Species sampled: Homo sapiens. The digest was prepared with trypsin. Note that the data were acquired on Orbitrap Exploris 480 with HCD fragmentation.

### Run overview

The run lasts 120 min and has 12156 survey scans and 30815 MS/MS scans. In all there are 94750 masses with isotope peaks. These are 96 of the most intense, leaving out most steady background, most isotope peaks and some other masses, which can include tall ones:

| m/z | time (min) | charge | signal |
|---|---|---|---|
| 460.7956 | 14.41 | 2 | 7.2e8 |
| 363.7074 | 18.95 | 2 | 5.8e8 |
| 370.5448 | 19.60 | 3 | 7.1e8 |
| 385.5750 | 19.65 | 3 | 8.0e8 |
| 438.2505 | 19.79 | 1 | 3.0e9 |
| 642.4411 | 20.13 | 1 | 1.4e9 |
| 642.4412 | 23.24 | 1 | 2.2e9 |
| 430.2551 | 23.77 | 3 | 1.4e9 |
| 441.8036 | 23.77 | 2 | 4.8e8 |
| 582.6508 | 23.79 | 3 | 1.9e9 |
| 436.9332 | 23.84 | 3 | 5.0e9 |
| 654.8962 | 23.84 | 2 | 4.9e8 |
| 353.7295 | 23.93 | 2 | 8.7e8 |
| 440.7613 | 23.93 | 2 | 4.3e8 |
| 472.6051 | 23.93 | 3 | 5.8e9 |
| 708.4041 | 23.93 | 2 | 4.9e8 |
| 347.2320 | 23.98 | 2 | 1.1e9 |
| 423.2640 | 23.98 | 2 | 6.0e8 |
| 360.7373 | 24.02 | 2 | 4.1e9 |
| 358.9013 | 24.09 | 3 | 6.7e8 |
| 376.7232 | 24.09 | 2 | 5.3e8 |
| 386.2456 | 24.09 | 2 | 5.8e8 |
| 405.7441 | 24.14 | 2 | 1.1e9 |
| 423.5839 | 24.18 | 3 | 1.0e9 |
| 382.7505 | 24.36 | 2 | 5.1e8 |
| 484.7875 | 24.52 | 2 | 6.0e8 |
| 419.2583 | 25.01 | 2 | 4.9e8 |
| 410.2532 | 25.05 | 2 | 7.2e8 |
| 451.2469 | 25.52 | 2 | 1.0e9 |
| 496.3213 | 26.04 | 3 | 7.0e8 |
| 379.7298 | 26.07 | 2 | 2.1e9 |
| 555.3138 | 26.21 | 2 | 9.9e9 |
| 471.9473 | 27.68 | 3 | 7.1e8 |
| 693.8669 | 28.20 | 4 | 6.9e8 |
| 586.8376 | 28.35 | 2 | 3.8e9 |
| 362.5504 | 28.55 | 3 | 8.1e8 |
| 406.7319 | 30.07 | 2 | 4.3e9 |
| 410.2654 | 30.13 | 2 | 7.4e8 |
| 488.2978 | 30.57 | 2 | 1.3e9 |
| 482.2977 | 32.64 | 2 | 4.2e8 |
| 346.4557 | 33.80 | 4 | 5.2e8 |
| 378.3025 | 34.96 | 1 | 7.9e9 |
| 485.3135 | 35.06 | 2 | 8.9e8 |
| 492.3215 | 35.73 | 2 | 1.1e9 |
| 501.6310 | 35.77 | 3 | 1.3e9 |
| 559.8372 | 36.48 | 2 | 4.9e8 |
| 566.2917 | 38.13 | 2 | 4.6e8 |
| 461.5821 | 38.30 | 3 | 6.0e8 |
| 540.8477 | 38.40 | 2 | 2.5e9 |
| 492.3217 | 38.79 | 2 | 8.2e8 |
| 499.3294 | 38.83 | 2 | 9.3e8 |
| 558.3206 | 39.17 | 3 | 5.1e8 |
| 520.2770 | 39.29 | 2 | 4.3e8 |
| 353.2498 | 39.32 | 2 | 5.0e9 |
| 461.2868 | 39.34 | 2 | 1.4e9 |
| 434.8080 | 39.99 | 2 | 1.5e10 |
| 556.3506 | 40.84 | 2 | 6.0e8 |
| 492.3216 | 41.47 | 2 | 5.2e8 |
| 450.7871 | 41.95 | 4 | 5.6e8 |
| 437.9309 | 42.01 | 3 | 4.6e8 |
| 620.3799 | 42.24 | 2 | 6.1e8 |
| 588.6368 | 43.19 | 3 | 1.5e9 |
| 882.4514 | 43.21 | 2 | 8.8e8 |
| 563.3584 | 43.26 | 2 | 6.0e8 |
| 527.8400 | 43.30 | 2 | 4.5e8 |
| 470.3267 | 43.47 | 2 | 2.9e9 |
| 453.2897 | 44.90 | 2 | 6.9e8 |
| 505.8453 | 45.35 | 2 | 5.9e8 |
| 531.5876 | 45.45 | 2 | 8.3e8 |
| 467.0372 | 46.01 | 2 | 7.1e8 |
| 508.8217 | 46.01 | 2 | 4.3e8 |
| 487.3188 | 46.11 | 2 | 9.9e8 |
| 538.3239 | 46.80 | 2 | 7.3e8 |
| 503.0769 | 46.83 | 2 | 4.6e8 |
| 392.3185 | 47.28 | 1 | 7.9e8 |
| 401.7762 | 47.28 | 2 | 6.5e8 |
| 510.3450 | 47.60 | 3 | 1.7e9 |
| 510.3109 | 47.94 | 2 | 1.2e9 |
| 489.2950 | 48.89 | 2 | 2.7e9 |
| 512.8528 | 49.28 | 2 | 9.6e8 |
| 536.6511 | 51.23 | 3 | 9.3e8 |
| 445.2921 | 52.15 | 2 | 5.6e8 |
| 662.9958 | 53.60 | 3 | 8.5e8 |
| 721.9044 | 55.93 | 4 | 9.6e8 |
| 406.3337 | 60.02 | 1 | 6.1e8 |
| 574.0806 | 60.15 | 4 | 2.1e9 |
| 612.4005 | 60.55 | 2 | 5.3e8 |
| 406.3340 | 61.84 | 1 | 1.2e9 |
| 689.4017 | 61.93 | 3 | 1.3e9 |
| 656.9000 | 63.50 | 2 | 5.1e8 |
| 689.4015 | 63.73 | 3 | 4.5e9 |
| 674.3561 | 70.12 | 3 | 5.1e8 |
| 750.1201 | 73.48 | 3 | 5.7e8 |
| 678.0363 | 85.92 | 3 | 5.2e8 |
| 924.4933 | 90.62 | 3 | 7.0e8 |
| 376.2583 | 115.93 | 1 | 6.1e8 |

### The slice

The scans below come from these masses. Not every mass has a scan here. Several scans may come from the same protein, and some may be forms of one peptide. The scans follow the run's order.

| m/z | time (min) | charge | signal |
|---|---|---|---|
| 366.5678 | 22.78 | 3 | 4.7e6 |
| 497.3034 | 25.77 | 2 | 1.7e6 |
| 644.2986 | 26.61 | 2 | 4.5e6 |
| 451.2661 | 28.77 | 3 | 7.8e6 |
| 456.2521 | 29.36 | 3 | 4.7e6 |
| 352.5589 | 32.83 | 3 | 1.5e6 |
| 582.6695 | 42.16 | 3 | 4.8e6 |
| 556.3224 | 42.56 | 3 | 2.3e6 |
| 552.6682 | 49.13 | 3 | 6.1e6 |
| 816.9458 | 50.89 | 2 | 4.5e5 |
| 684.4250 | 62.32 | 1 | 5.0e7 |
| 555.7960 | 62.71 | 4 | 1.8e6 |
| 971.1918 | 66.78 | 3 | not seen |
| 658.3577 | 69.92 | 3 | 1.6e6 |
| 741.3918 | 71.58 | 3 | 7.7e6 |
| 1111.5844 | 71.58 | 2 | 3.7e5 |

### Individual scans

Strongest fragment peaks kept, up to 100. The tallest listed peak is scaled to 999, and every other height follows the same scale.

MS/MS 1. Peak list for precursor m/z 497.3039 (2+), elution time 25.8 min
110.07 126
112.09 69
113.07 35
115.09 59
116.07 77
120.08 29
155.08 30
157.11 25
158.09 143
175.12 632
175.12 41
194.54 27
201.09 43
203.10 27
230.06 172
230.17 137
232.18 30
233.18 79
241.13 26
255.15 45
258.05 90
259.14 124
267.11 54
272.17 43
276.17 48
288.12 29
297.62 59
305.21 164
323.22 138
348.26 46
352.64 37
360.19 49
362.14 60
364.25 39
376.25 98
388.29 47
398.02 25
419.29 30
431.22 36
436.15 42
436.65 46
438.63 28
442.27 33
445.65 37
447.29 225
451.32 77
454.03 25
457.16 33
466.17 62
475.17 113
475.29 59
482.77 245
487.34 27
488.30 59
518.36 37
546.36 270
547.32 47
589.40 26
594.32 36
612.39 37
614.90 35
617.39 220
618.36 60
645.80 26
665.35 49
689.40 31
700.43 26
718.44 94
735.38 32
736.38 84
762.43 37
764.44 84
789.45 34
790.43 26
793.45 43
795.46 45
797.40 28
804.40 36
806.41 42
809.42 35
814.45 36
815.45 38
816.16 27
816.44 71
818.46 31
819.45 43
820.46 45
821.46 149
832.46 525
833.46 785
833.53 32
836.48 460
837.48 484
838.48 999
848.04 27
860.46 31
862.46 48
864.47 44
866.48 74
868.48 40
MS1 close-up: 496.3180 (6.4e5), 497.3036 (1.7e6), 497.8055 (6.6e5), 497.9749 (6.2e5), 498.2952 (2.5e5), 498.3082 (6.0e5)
Explained peaks: 175.12 -> y1 | 276.17 -> y2 | 547.32 -> y5 | 618.36 -> y6 | 376.25 -> b1 | 447.29 -> b2 | 546.36 -> b3 | 617.39 -> b4 | 718.44 -> b5 | 157.11 -> y1-H2O | 158.09 -> y1-NH3 | 259.14 -> y2-NH3 | 360.19 -> y3-NH3 | 431.22 -> y4-NH3 | 700.43 -> b5-H2O | 348.26 -> a1 | 419.29 -> a2 | 518.36 -> a3 | 589.40 -> a4 | 488.30 -> parent-H2O++ | 112.09 -> immonium R-NH3 | 305.21 -> intact tag
Possible peptides:
  [TMTpro]-AAVATTR (95%)

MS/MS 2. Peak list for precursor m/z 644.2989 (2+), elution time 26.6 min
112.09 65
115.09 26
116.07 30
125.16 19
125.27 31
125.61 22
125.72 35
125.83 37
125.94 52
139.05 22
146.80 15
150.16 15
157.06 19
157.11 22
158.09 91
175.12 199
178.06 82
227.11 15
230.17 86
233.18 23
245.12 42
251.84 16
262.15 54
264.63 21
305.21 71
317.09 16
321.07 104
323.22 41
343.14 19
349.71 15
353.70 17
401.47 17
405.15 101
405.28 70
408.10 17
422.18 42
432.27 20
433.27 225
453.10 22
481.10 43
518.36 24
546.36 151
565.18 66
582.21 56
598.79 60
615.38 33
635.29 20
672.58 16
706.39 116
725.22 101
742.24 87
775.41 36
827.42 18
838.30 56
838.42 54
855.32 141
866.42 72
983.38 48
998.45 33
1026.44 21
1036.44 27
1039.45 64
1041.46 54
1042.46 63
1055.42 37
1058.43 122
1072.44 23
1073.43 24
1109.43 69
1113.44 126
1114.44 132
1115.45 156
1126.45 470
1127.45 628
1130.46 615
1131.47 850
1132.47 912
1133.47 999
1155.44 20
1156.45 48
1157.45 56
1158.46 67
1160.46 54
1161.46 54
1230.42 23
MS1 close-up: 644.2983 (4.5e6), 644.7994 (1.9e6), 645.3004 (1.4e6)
Explained peaks: 175.12 -> y1 | 262.15 -> y2 | 422.18 -> y3 | 582.21 -> y4 | 742.24 -> y5 | 855.32 -> y6 | 433.27 -> b1 | 546.36 -> b2 | 706.39 -> b3 | 866.42 -> b4 | 1026.44 -> b5 | 157.11 -> y1-H2O | 158.09 -> y1-NH3 | 245.12 -> y2-NH3 | 405.15 -> y3-NH3 | 565.18 -> y4-NH3 | 725.22 -> y5-NH3 | 838.30 -> y6-NH3 | 405.28 -> a1 | 518.36 -> a2 | 838.42 -> a4 | 998.45 -> a5 | 635.29 -> parent-H2O++ | 112.09 -> immonium R-NH3 | 305.21 -> intact tag
Possible peptides:
  [TMTpro]-QIC[Carbamidomethyl]C[Carbamidomethyl]C[Carbamidomethyl]SR (99%)

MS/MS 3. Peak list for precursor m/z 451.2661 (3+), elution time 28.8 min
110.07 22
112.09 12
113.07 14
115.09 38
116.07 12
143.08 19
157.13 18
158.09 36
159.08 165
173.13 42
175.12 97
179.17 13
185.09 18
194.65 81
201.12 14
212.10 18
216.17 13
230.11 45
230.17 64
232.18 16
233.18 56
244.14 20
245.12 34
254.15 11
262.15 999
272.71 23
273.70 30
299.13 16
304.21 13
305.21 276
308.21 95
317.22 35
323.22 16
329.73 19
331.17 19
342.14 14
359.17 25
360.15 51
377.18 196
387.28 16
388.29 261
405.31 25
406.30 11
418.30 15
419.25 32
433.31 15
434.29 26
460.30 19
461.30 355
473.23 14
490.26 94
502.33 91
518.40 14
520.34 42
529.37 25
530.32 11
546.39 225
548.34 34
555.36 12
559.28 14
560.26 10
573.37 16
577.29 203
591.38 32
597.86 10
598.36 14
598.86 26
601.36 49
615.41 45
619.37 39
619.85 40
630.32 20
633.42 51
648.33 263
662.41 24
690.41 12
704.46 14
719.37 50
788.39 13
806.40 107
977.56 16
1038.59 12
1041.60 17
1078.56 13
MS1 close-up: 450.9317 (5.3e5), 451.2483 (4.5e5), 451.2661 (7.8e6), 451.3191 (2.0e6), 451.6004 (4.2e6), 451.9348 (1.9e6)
Explained peaks: 175.12 -> y1 | 490.26 -> y4 | 648.33 -> y6 | 719.37 -> y7 | 806.40 -> y8 | 619.85 -> y9++ | 546.39 -> b2 | 273.70 -> b2++ | 633.42 -> b3 | 317.22 -> b3++ | 704.46 -> b4 | 158.09 -> y1-NH3 | 473.23 -> y4-NH3 | 630.32 -> y6-H2O | 788.39 -> y8-H2O | 529.37 -> b2-NH3 | 615.41 -> b3-H2O | 308.21 -> b3-H2O++ | 518.40 -> a2 | 212.10 -> int. ATG-H2O | 230.11 -> int. ATG | 573.37 -> int. K[TMTpro]SA-H2O | 591.38 -> int. K[TMTpro]SA | 112.09 -> immonium R-NH3 | 305.21 -> intact tag
Possible peptides:
  LK[TMTpro]SATGSEVR (99%)

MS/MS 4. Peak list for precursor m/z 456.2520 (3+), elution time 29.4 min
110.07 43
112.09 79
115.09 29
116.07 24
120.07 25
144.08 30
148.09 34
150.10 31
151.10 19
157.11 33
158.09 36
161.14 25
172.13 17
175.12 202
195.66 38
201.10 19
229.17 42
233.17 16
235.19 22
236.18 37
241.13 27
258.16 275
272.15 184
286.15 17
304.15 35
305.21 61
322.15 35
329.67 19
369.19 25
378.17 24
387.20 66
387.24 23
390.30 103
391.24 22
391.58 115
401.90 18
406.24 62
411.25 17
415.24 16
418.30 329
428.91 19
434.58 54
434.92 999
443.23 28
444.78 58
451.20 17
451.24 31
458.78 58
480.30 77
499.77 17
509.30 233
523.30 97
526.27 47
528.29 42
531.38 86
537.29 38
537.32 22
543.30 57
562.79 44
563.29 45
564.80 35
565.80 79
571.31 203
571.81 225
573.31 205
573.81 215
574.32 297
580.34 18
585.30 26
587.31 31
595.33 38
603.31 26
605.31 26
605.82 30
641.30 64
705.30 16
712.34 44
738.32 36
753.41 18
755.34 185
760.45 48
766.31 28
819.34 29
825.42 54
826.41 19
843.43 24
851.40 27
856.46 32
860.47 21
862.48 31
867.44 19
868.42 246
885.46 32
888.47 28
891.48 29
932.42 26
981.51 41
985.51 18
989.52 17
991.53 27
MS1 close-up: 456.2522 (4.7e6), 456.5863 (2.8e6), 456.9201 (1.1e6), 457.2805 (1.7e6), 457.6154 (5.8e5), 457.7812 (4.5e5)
Explained peaks: 175.12 -> y1 | 322.15 -> y2 | 451.20 -> y3 | 304.15 -> y4++ | 418.30 -> b1 | 531.38 -> b2 | 760.45 -> b4 | 458.78 -> b5++ | 523.30 -> b6++ | 157.11 -> y1-H2O | 158.09 -> y1-NH3 | 258.16 -> y2-CH4SO | 387.20 -> y3-CH4SO | 543.30 -> y4-CH4SO | 272.15 -> y4-CH4SO++ | 705.30 -> y5-NH3 | 819.34 -> y6-NH3 | 885.46 -> y7-CH4SO | 932.42 -> y7-NH3 | 390.30 -> a1 | 434.92 -> parent-CH4SO+++ | 112.09 -> immonium R-NH3 | 305.21 -> intact tag
Possible peptides:
  [TMTpro]-IINDREM[Oxidation]R (99%)

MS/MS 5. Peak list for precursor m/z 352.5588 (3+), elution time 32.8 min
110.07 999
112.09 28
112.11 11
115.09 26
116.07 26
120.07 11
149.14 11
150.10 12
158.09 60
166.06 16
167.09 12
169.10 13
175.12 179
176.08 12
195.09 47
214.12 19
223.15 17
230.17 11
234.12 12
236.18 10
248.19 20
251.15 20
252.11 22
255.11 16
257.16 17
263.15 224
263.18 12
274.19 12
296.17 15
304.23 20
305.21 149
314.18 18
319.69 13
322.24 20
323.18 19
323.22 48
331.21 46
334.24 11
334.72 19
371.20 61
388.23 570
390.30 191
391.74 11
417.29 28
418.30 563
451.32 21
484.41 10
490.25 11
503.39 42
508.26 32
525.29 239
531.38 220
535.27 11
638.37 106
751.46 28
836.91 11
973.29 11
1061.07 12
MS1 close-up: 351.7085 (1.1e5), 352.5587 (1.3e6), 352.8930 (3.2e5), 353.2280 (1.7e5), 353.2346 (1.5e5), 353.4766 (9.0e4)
Explained peaks: 175.12 -> y1 | 274.19 -> y2 | 331.21 -> y3 | 388.23 -> y4 | 525.29 -> y5 | 263.15 -> y5++ | 638.37 -> y6 | 319.69 -> y6++ | 418.30 -> b1 | 531.38 -> b2 | 334.72 -> b3++ | 391.74 -> b5++ | 158.09 -> y1-NH3 | 257.16 -> y2-NH3 | 314.18 -> y3-NH3 | 371.20 -> y4-NH3 | 508.26 -> y5-NH3 | 390.30 -> a1 | 503.39 -> a2 | 167.09 -> int. HG-CO | 195.09 -> int. HG | 214.12 -> int. GGV | 223.15 -> int. IH-CO | 251.15 -> int. IH | 252.11 -> int. HGG | 110.07 -> immonium H | 112.09 -> immonium R-NH3 | 305.21 -> intact tag
Possible peptides:
  [TMTpro]-LIHGGVR (99%)

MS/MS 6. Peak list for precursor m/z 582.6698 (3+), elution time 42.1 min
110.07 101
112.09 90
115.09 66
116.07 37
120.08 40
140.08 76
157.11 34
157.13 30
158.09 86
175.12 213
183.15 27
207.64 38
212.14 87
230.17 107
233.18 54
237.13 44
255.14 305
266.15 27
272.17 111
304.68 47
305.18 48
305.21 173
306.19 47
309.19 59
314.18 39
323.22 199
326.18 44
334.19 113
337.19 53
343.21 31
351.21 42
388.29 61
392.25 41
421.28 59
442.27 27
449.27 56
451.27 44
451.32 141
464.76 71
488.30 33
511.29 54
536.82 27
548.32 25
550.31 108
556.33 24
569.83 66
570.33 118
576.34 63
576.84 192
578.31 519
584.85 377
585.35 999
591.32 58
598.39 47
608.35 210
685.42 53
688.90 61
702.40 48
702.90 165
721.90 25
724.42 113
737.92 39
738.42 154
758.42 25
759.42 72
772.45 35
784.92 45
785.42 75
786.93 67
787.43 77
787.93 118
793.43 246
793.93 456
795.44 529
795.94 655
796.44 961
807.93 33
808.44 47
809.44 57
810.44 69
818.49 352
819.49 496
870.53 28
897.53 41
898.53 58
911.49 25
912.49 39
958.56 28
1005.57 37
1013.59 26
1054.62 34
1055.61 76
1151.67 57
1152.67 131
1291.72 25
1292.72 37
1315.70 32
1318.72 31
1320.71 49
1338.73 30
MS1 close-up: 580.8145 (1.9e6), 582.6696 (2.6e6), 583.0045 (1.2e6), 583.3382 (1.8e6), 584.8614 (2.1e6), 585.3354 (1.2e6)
Explained peaks: 175.12 -> y1 | 272.17 -> y2 | 343.21 -> y3 | 511.29 -> y5 | 608.35 -> y6 | 304.68 -> y6++ | 818.49 -> y8 | 584.85 -> y11++ | 392.25 -> b1 | 449.27 -> b2 | 578.31 -> b3 | 464.76 -> b6++ | 569.83 -> b8++ | 702.40 -> b11++ | 737.92 -> b12++ | 157.11 -> y1-H2O | 158.09 -> y1-NH3 | 255.14 -> y2-NH3 | 326.18 -> y3-NH3 | 591.32 -> y6-NH3 | 1054.62 -> y10-NH3 | 1151.67 -> y11-NH3 | 576.34 -> y11-NH3++ | 911.49 -> b6-NH3 | 550.31 -> a3 | 266.15 -> int. PPA | 337.19 -> int. PPAA | 351.21 -> int. PPR | 112.09 -> immonium R-NH3 | 305.21 -> intact tag
Possible peptides:
  [TMTpro]-SGEPPRPLPPAAPR (99%)

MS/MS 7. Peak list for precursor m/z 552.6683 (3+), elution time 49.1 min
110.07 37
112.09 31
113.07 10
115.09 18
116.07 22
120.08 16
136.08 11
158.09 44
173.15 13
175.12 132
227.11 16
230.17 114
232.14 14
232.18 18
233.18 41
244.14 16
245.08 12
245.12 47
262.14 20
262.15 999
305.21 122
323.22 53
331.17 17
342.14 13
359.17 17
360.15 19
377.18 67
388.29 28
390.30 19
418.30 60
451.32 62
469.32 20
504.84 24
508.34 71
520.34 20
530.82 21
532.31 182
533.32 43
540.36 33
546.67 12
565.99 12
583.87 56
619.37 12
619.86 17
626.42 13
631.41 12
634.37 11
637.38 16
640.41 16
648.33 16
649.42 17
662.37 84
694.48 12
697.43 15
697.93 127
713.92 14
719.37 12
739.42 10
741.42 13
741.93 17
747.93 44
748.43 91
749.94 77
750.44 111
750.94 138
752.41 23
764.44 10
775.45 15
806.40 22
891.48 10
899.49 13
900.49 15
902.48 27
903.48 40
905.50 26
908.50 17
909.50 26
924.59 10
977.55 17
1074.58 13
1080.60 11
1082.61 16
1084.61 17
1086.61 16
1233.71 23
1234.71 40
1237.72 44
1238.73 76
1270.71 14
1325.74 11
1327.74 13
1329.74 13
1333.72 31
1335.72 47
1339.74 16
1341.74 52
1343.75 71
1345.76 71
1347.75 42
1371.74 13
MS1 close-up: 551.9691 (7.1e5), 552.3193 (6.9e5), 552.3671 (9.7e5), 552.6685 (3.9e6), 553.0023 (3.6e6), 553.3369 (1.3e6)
Compared with scan 3, this peptide measures about 304.21 Da heavier. The peaks in common include that scan's y1, y6, y7, y8 and y9++. Shifted by that mass, divided by the ion's charge: scan 3's b3++ to 469.32.
Explained peaks: 175.12 -> y1 | 648.33 -> y6 | 719.37 -> y7 | 806.40 -> y8 | 619.86 -> y9++ | 418.30 -> b1 | 469.32 -> b3++ | 504.84 -> b4++ | 583.87 -> b6++ | 158.09 -> y1-NH3 | 390.30 -> a1 | 546.67 -> parent-H2O+++ | 112.09 -> immonium R-NH3 | 305.21 -> intact tag
Possible peptides:
  [TMTpro]-LK[TMTpro]SATGSEVR (90%)

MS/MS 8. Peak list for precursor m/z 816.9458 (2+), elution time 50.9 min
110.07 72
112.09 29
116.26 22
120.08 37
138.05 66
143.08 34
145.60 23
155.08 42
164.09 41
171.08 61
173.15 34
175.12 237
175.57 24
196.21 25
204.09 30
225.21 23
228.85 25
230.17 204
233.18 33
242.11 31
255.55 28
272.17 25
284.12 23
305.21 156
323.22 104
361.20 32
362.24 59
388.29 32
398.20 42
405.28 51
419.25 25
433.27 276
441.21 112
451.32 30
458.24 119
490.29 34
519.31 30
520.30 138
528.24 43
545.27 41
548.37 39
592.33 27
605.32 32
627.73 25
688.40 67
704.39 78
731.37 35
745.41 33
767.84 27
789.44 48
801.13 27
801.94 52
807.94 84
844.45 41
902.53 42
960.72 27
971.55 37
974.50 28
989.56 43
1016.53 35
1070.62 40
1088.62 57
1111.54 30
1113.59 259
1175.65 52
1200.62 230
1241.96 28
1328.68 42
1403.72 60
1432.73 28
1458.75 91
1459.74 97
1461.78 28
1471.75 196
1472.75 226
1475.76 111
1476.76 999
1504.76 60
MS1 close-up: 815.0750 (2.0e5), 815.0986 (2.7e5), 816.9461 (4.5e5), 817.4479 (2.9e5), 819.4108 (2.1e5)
Explained peaks: 175.12 -> y1 | 458.24 -> y4 | 545.27 -> y5 | 731.37 -> y7 | 844.45 -> y8 | 1016.53 -> y10 | 1113.59 -> y11 | 1200.62 -> y12 | 433.27 -> b1 | 520.30 -> b2 | 688.40 -> b4 | 789.44 -> b5 | 902.53 -> b6 | 989.56 -> b7 | 1088.62 -> b8 | 1175.65 -> b9 | 441.21 -> y4-NH3 | 528.24 -> y5-NH3 | 971.55 -> b7-H2O | 1070.62 -> b8-H2O | 405.28 -> a1 | 807.94 -> parent-H2O++ | 242.11 -> int. SPG | 284.12 -> int. PGE | 112.09 -> immonium R-NH3 | 305.21 -> intact tag
Possible peptides:
  [TMTpro]-QSPATLSVSPGER (99%)

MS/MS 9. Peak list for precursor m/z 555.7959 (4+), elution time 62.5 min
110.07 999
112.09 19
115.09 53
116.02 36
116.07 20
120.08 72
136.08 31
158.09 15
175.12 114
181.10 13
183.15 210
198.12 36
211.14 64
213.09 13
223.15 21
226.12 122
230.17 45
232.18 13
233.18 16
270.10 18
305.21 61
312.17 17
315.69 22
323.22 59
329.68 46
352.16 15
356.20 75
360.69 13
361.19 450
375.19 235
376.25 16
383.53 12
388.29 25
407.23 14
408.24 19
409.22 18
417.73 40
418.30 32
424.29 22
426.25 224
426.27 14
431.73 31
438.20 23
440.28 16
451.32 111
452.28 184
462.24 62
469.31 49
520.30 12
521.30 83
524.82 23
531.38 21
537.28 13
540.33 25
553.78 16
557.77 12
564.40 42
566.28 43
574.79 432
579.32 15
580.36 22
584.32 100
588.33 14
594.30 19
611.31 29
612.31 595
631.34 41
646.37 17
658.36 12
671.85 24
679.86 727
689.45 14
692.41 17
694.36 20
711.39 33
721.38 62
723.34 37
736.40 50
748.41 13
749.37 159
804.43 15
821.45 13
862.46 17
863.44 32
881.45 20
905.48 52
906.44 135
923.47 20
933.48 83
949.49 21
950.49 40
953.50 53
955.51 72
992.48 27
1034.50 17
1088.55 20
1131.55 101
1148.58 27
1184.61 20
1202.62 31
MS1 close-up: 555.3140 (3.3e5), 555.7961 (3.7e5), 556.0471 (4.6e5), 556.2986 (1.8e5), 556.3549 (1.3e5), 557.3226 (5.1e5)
Explained peaks: 175.12 -> y1 | 426.25 -> y4 | 711.39 -> y6 | 356.20 -> y6++ | 923.47 -> y8 | 462.24 -> y8++ | 1148.58 -> y10 | 574.79 -> y10++ | 383.53 -> y10+++ | 631.34 -> y11++ | 679.86 -> y12++ | 736.40 -> y13++ | 452.28 -> b1 | 612.31 -> b2 | 749.37 -> b3 | 375.19 -> b3++ | 862.46 -> b4 | 431.73 -> b4++ | 158.09 -> y1-NH3 | 312.17 -> y3-NH3 | 408.24 -> y4-H2O | 409.22 -> y4-NH3 | 537.28 -> y5-H2O | 694.36 -> y6-NH3 | 906.44 -> y8-NH3 | 1034.50 -> y9-NH3 | 1131.55 -> y10-NH3 | 566.28 -> y10-NH3++ | 594.30 -> b2-H2O | 424.29 -> a1 | 584.32 -> a2 | 721.38 -> a3 | 183.15 -> int. LP-CO | 198.12 -> int. PQ-CO | 211.14 -> int. LP | 213.09 -> int. PD | 226.12 -> int. PQ | 438.20 -> int. PQPD | 723.34 -> int. PQPDRE | 110.07 -> immonium H | 112.09 -> immonium R-NH3 | 120.08 -> immonium F | 305.21 -> intact tag
Possible peptides:
  [TMTpro]-FC[Carbamidomethyl]HLPIPQPDREPPGR (99%)

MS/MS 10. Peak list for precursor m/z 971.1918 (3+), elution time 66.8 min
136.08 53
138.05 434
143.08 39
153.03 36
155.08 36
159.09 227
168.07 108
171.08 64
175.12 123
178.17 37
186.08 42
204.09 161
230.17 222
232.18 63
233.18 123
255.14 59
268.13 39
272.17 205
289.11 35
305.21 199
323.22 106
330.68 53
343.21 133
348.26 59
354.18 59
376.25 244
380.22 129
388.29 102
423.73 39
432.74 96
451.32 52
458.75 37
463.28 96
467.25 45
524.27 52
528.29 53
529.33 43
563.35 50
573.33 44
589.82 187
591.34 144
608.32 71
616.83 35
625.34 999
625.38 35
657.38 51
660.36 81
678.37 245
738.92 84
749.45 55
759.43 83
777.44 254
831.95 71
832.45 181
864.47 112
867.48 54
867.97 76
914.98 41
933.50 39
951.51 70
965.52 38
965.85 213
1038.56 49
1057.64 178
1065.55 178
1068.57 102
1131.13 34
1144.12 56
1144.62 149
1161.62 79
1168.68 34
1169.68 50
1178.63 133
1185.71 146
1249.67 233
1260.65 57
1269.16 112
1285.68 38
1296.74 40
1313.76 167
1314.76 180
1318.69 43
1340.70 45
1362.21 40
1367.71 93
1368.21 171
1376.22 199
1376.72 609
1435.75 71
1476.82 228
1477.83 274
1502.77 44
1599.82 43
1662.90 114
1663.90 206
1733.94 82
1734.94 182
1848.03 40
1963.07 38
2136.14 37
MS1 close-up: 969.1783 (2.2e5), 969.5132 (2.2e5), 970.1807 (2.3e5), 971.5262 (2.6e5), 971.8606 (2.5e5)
Explained peaks: 175.12 -> y1 | 272.17 -> y2 | 343.21 -> y3 | 528.29 -> y5 | 625.34 -> y6 | 1057.64 -> y7 | 529.33 -> y7++ | 1185.71 -> y8 | 1313.76 -> y9 | 657.38 -> y9++ | 1476.82 -> y10 | 738.92 -> y10++ | 1662.90 -> y11 | 831.95 -> y11++ | 1733.94 -> y12 | 867.48 -> y12++ | 376.25 -> b1 | 463.28 -> b2 | 591.34 -> b3 | 678.37 -> b4 | 777.44 -> b5 | 864.47 -> b6 | 951.51 -> b7 | 1065.55 -> b8 | 1178.63 -> b9 | 1249.67 -> b10 | 1435.75 -> b11 | 1144.12 -> b15++ | 255.14 -> y2-NH3 | 608.32 -> y6-NH3 | 1168.68 -> y8-NH3 | 1296.74 -> y9-NH3 | 573.33 -> b3-H2O | 660.36 -> b4-H2O | 759.43 -> b5-H2O | 933.50 -> b7-H2O | 348.26 -> a1 | 563.35 -> a3 | 749.45 -> a5 | 965.52 -> parent-NH3+++ | 155.08 -> int. PG | 289.11 -> int. SSN | 354.18 -> int. PGQA | 136.08 -> immonium Y | 159.09 -> immonium W | 305.21 -> intact tag | 867.97 -> y12++ isotope | 1144.62 -> b15++ isotope | 1314.76 -> y9 isotope | 1477.83 -> y10 isotope | 1663.90 -> y11 isotope
Possible peptides:
  [TMTpro]-ASQSVSSNLAWYQQK[TMTpro]PGQAPR (99%)

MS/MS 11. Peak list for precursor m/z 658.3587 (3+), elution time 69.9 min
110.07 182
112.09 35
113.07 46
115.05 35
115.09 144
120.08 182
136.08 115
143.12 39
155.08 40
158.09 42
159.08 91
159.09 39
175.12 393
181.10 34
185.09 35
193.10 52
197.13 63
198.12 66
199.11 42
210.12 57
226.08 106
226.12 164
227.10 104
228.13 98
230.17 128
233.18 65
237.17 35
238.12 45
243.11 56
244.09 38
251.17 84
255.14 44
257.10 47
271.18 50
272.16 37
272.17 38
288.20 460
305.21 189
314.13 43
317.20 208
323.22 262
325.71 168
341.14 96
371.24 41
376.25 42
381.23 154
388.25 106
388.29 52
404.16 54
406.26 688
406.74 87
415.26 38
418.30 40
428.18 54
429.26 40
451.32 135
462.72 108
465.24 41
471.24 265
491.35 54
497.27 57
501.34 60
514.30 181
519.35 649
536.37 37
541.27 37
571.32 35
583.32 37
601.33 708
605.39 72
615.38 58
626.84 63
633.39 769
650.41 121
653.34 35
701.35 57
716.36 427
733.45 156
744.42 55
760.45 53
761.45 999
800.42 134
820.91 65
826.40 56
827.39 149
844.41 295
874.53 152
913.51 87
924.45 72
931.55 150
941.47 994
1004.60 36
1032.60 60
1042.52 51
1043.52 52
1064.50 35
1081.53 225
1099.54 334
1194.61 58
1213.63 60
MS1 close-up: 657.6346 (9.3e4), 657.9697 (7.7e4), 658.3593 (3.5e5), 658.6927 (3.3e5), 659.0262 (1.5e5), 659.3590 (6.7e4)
Explained peaks: 175.12 -> y1 | 288.20 -> y2 | 514.30 -> y4 | 601.33 -> y5 | 716.36 -> y6 | 844.41 -> y7 | 941.47 -> y8 | 471.24 -> y8++ | 1042.52 -> y9 | 1099.54 -> y10 | 406.26 -> b1 | 519.35 -> b2 | 633.39 -> b3 | 761.45 -> b4 | 874.53 -> b5 | 931.55 -> b6 | 1032.60 -> b7 | 158.09 -> y1-NH3 | 271.18 -> y2-NH3 | 497.27 -> y4-NH3 | 583.32 -> y5-H2O | 826.40 -> y7-H2O | 827.39 -> y7-NH3 | 924.45 -> y8-NH3 | 462.72 -> y8-NH3++ | 1081.53 -> y10-H2O | 541.27 -> y10-H2O++ | 1194.61 -> y11-H2O | 501.34 -> b2-H2O | 615.38 -> b3-H2O | 744.42 -> b4-NH3 | 491.35 -> a2 | 605.39 -> a3 | 733.45 -> a4 | 1004.60 -> a7 | 159.08 -> int. GT | 181.10 -> int. TP-H2O | 185.09 -> int. SP | 198.12 -> int. PQ-CO | 199.11 -> int. TP | 226.12 -> int. PQ | 227.10 -> int. PE | 228.13 -> int. LN | 243.11 -> int. NQ | 244.09 -> int. QD | 272.16 -> int. LGT | 314.13 -> int. SPE | 341.14 -> int. PQD | 428.18 -> int. PQDS | 112.09 -> immonium R-NH3 | 305.21 -> intact tag | 1043.52 -> y9 isotope
Possible peptides:
  [TMTpro]-TLNQLGTPQDSPELR (99%)

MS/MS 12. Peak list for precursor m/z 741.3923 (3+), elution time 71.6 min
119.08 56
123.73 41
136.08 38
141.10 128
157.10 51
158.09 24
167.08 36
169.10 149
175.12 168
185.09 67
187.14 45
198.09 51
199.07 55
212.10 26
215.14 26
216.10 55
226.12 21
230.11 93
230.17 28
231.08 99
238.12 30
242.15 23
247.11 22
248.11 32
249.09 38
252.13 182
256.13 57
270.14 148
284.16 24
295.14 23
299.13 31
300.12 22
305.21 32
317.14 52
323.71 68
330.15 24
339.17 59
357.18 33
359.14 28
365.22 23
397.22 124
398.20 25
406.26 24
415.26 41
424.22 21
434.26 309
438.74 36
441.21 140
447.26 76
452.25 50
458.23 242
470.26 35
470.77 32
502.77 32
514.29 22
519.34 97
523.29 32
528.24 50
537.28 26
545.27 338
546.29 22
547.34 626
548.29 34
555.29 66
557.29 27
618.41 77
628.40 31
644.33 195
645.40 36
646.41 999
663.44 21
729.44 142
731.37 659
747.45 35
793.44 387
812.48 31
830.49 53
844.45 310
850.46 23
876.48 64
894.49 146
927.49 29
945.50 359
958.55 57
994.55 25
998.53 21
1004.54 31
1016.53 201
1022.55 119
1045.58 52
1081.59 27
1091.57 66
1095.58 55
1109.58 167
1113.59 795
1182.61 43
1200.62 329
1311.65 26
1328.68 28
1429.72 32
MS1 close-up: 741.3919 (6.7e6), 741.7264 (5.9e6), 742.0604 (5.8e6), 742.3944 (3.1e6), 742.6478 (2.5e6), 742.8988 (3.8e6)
Compared with scan 8, the neutral mass is about 589.28 Da heavier. The peaks in common include scan 8's y1, y4, y5, y7, y8, y10, y11 and y12. Moved by the same mass: that scan's b1 to 1022.55 (b6 here), b2 to 1109.58 (b7 here).
Explained peaks: 175.12 -> y1 | 458.23 -> y4 | 545.27 -> y5 | 644.33 -> y6 | 731.37 -> y7 | 844.45 -> y8 | 945.50 -> y9 | 1016.53 -> y10 | 1113.59 -> y11 | 557.29 -> y11++ | 1200.62 -> y12 | 1328.68 -> y13 | 1429.72 -> y14 | 434.26 -> b1 | 547.34 -> b2 | 646.41 -> b3 | 793.44 -> b4 | 894.49 -> b5 | 1022.55 -> b6 | 1109.58 -> b7 | 158.09 -> y1-NH3 | 441.21 -> y4-NH3 | 528.24 -> y5-NH3 | 927.49 -> y9-H2O | 998.53 -> y10-H2O | 1095.58 -> y11-H2O | 548.29 -> y11-H2O++ | 1182.61 -> y12-H2O | 1311.65 -> y13-NH3 | 628.40 -> b3-H2O | 729.44 -> b4-CH4SO | 830.49 -> b5-CH4SO | 876.48 -> b5-H2O | 958.55 -> b6-CH4SO | 1004.54 -> b6-H2O | 1045.58 -> b7-CH4SO | 1091.57 -> b7-H2O | 406.26 -> a1 | 519.34 -> a2 | 618.41 -> a3 | 994.55 -> a6 | 1081.59 -> a7 | 141.10 -> int. PA-CO | 157.10 -> int. SP-CO | 167.08 -> int. SP-H2O | 169.10 -> int. PA | 185.09 -> int. SP | 187.14 -> int. TL-CO | 198.09 -> int. QS-H2O | 212.10 -> int. TQ-H2O | 215.14 -> int. TL | 216.10 -> int. QS | 230.11 -> int. TQ | 231.08 -> int. M[Oxidation]T-H2O | 238.12 -> int. SPA-H2O | 247.11 -> int. VM[Oxidation] | 249.09 -> int. M[Oxidation]T | 252.13 -> int. PAT-H2O | 256.13 -> int. SPA | 270.14 -> int. PAT | 284.16 -> int. VSP | 299.13 -> int. TQS-H2O | 317.14 -> int. TQS | 357.18 -> int. SPAT | 470.26 -> int. PATLS | 305.21 -> intact tag
Possible peptides:
  [TMTpro]-EIVM[Oxidation]TQSPATLSVSPGER (99%)

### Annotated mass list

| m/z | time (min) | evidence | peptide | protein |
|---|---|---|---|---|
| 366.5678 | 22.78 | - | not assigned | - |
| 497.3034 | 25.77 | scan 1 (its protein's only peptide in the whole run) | [TMTpro]-AAVATTR | NOC2L (rests on one peptide) |
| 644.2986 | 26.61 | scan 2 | [TMTpro]-QIC[Carbamidomethyl]C[Carbamidomethyl]C[Carbamidomethyl]SR | LTBP2 (or a close relative) |
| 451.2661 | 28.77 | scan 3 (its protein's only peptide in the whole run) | LK[TMTpro]SATGSEVR | BLTP2 (rests on one peptide) |
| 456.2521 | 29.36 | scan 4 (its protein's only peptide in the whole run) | [TMTpro]-IINDREM[Oxidation]R | ARF6 (rests on one peptide) |
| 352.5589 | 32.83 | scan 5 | [TMTpro]-LIHGGVR | GPD2 |
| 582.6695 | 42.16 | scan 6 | [TMTpro]-SGEPPRPLPPAAPR | LTBP2 |
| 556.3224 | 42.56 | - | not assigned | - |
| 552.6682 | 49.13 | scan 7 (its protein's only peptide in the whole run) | [TMTpro]-LK[TMTpro]SATGSEVR | BLTP2 (rests on one peptide) |
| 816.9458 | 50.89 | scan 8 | [TMTpro]-QSPATLSVSPGER | IGKV3D-15 (or a close relative) |
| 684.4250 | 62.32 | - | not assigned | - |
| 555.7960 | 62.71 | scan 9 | [TMTpro]-FC[Carbamidomethyl]HLPIPQPDREPPGR | LTBP2 |
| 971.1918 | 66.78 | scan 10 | [TMTpro]-ASQSVSSNLAWYQQK[TMTpro]PGQAPR | IGKV3D-15 (or a close relative) |
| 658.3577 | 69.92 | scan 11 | [TMTpro]-TLNQLGTPQDSPELR | STX7 |
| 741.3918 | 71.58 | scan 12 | [TMTpro]-EIVM[Oxidation]TQSPATLSVSPGER | IGKV3D-15 (or a close relative) |
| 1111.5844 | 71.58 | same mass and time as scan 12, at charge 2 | [TMTpro]-EIVM[Oxidation]TQSPATLSVSPGER | IGKV3D-15 (or a close relative) |

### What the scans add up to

- Scans 2, 6 and 9: 3 peptides of Latent-transforming growth factor beta-binding protein 2 (LTBP2, Q14767). These scans cover residues 426-441, 533-546 and 694-700 of its 1821 residues. 1 of the peptides could also come from a close relative.
- Scans 8, 10 and 12: 3 peptides of Immunoglobulin kappa variable 3D-15 (IGKV3D-15, A0A087WSY6). These scans cover residues 21-38 and 45-65 of its 115 residues. Each could also come from a close relative.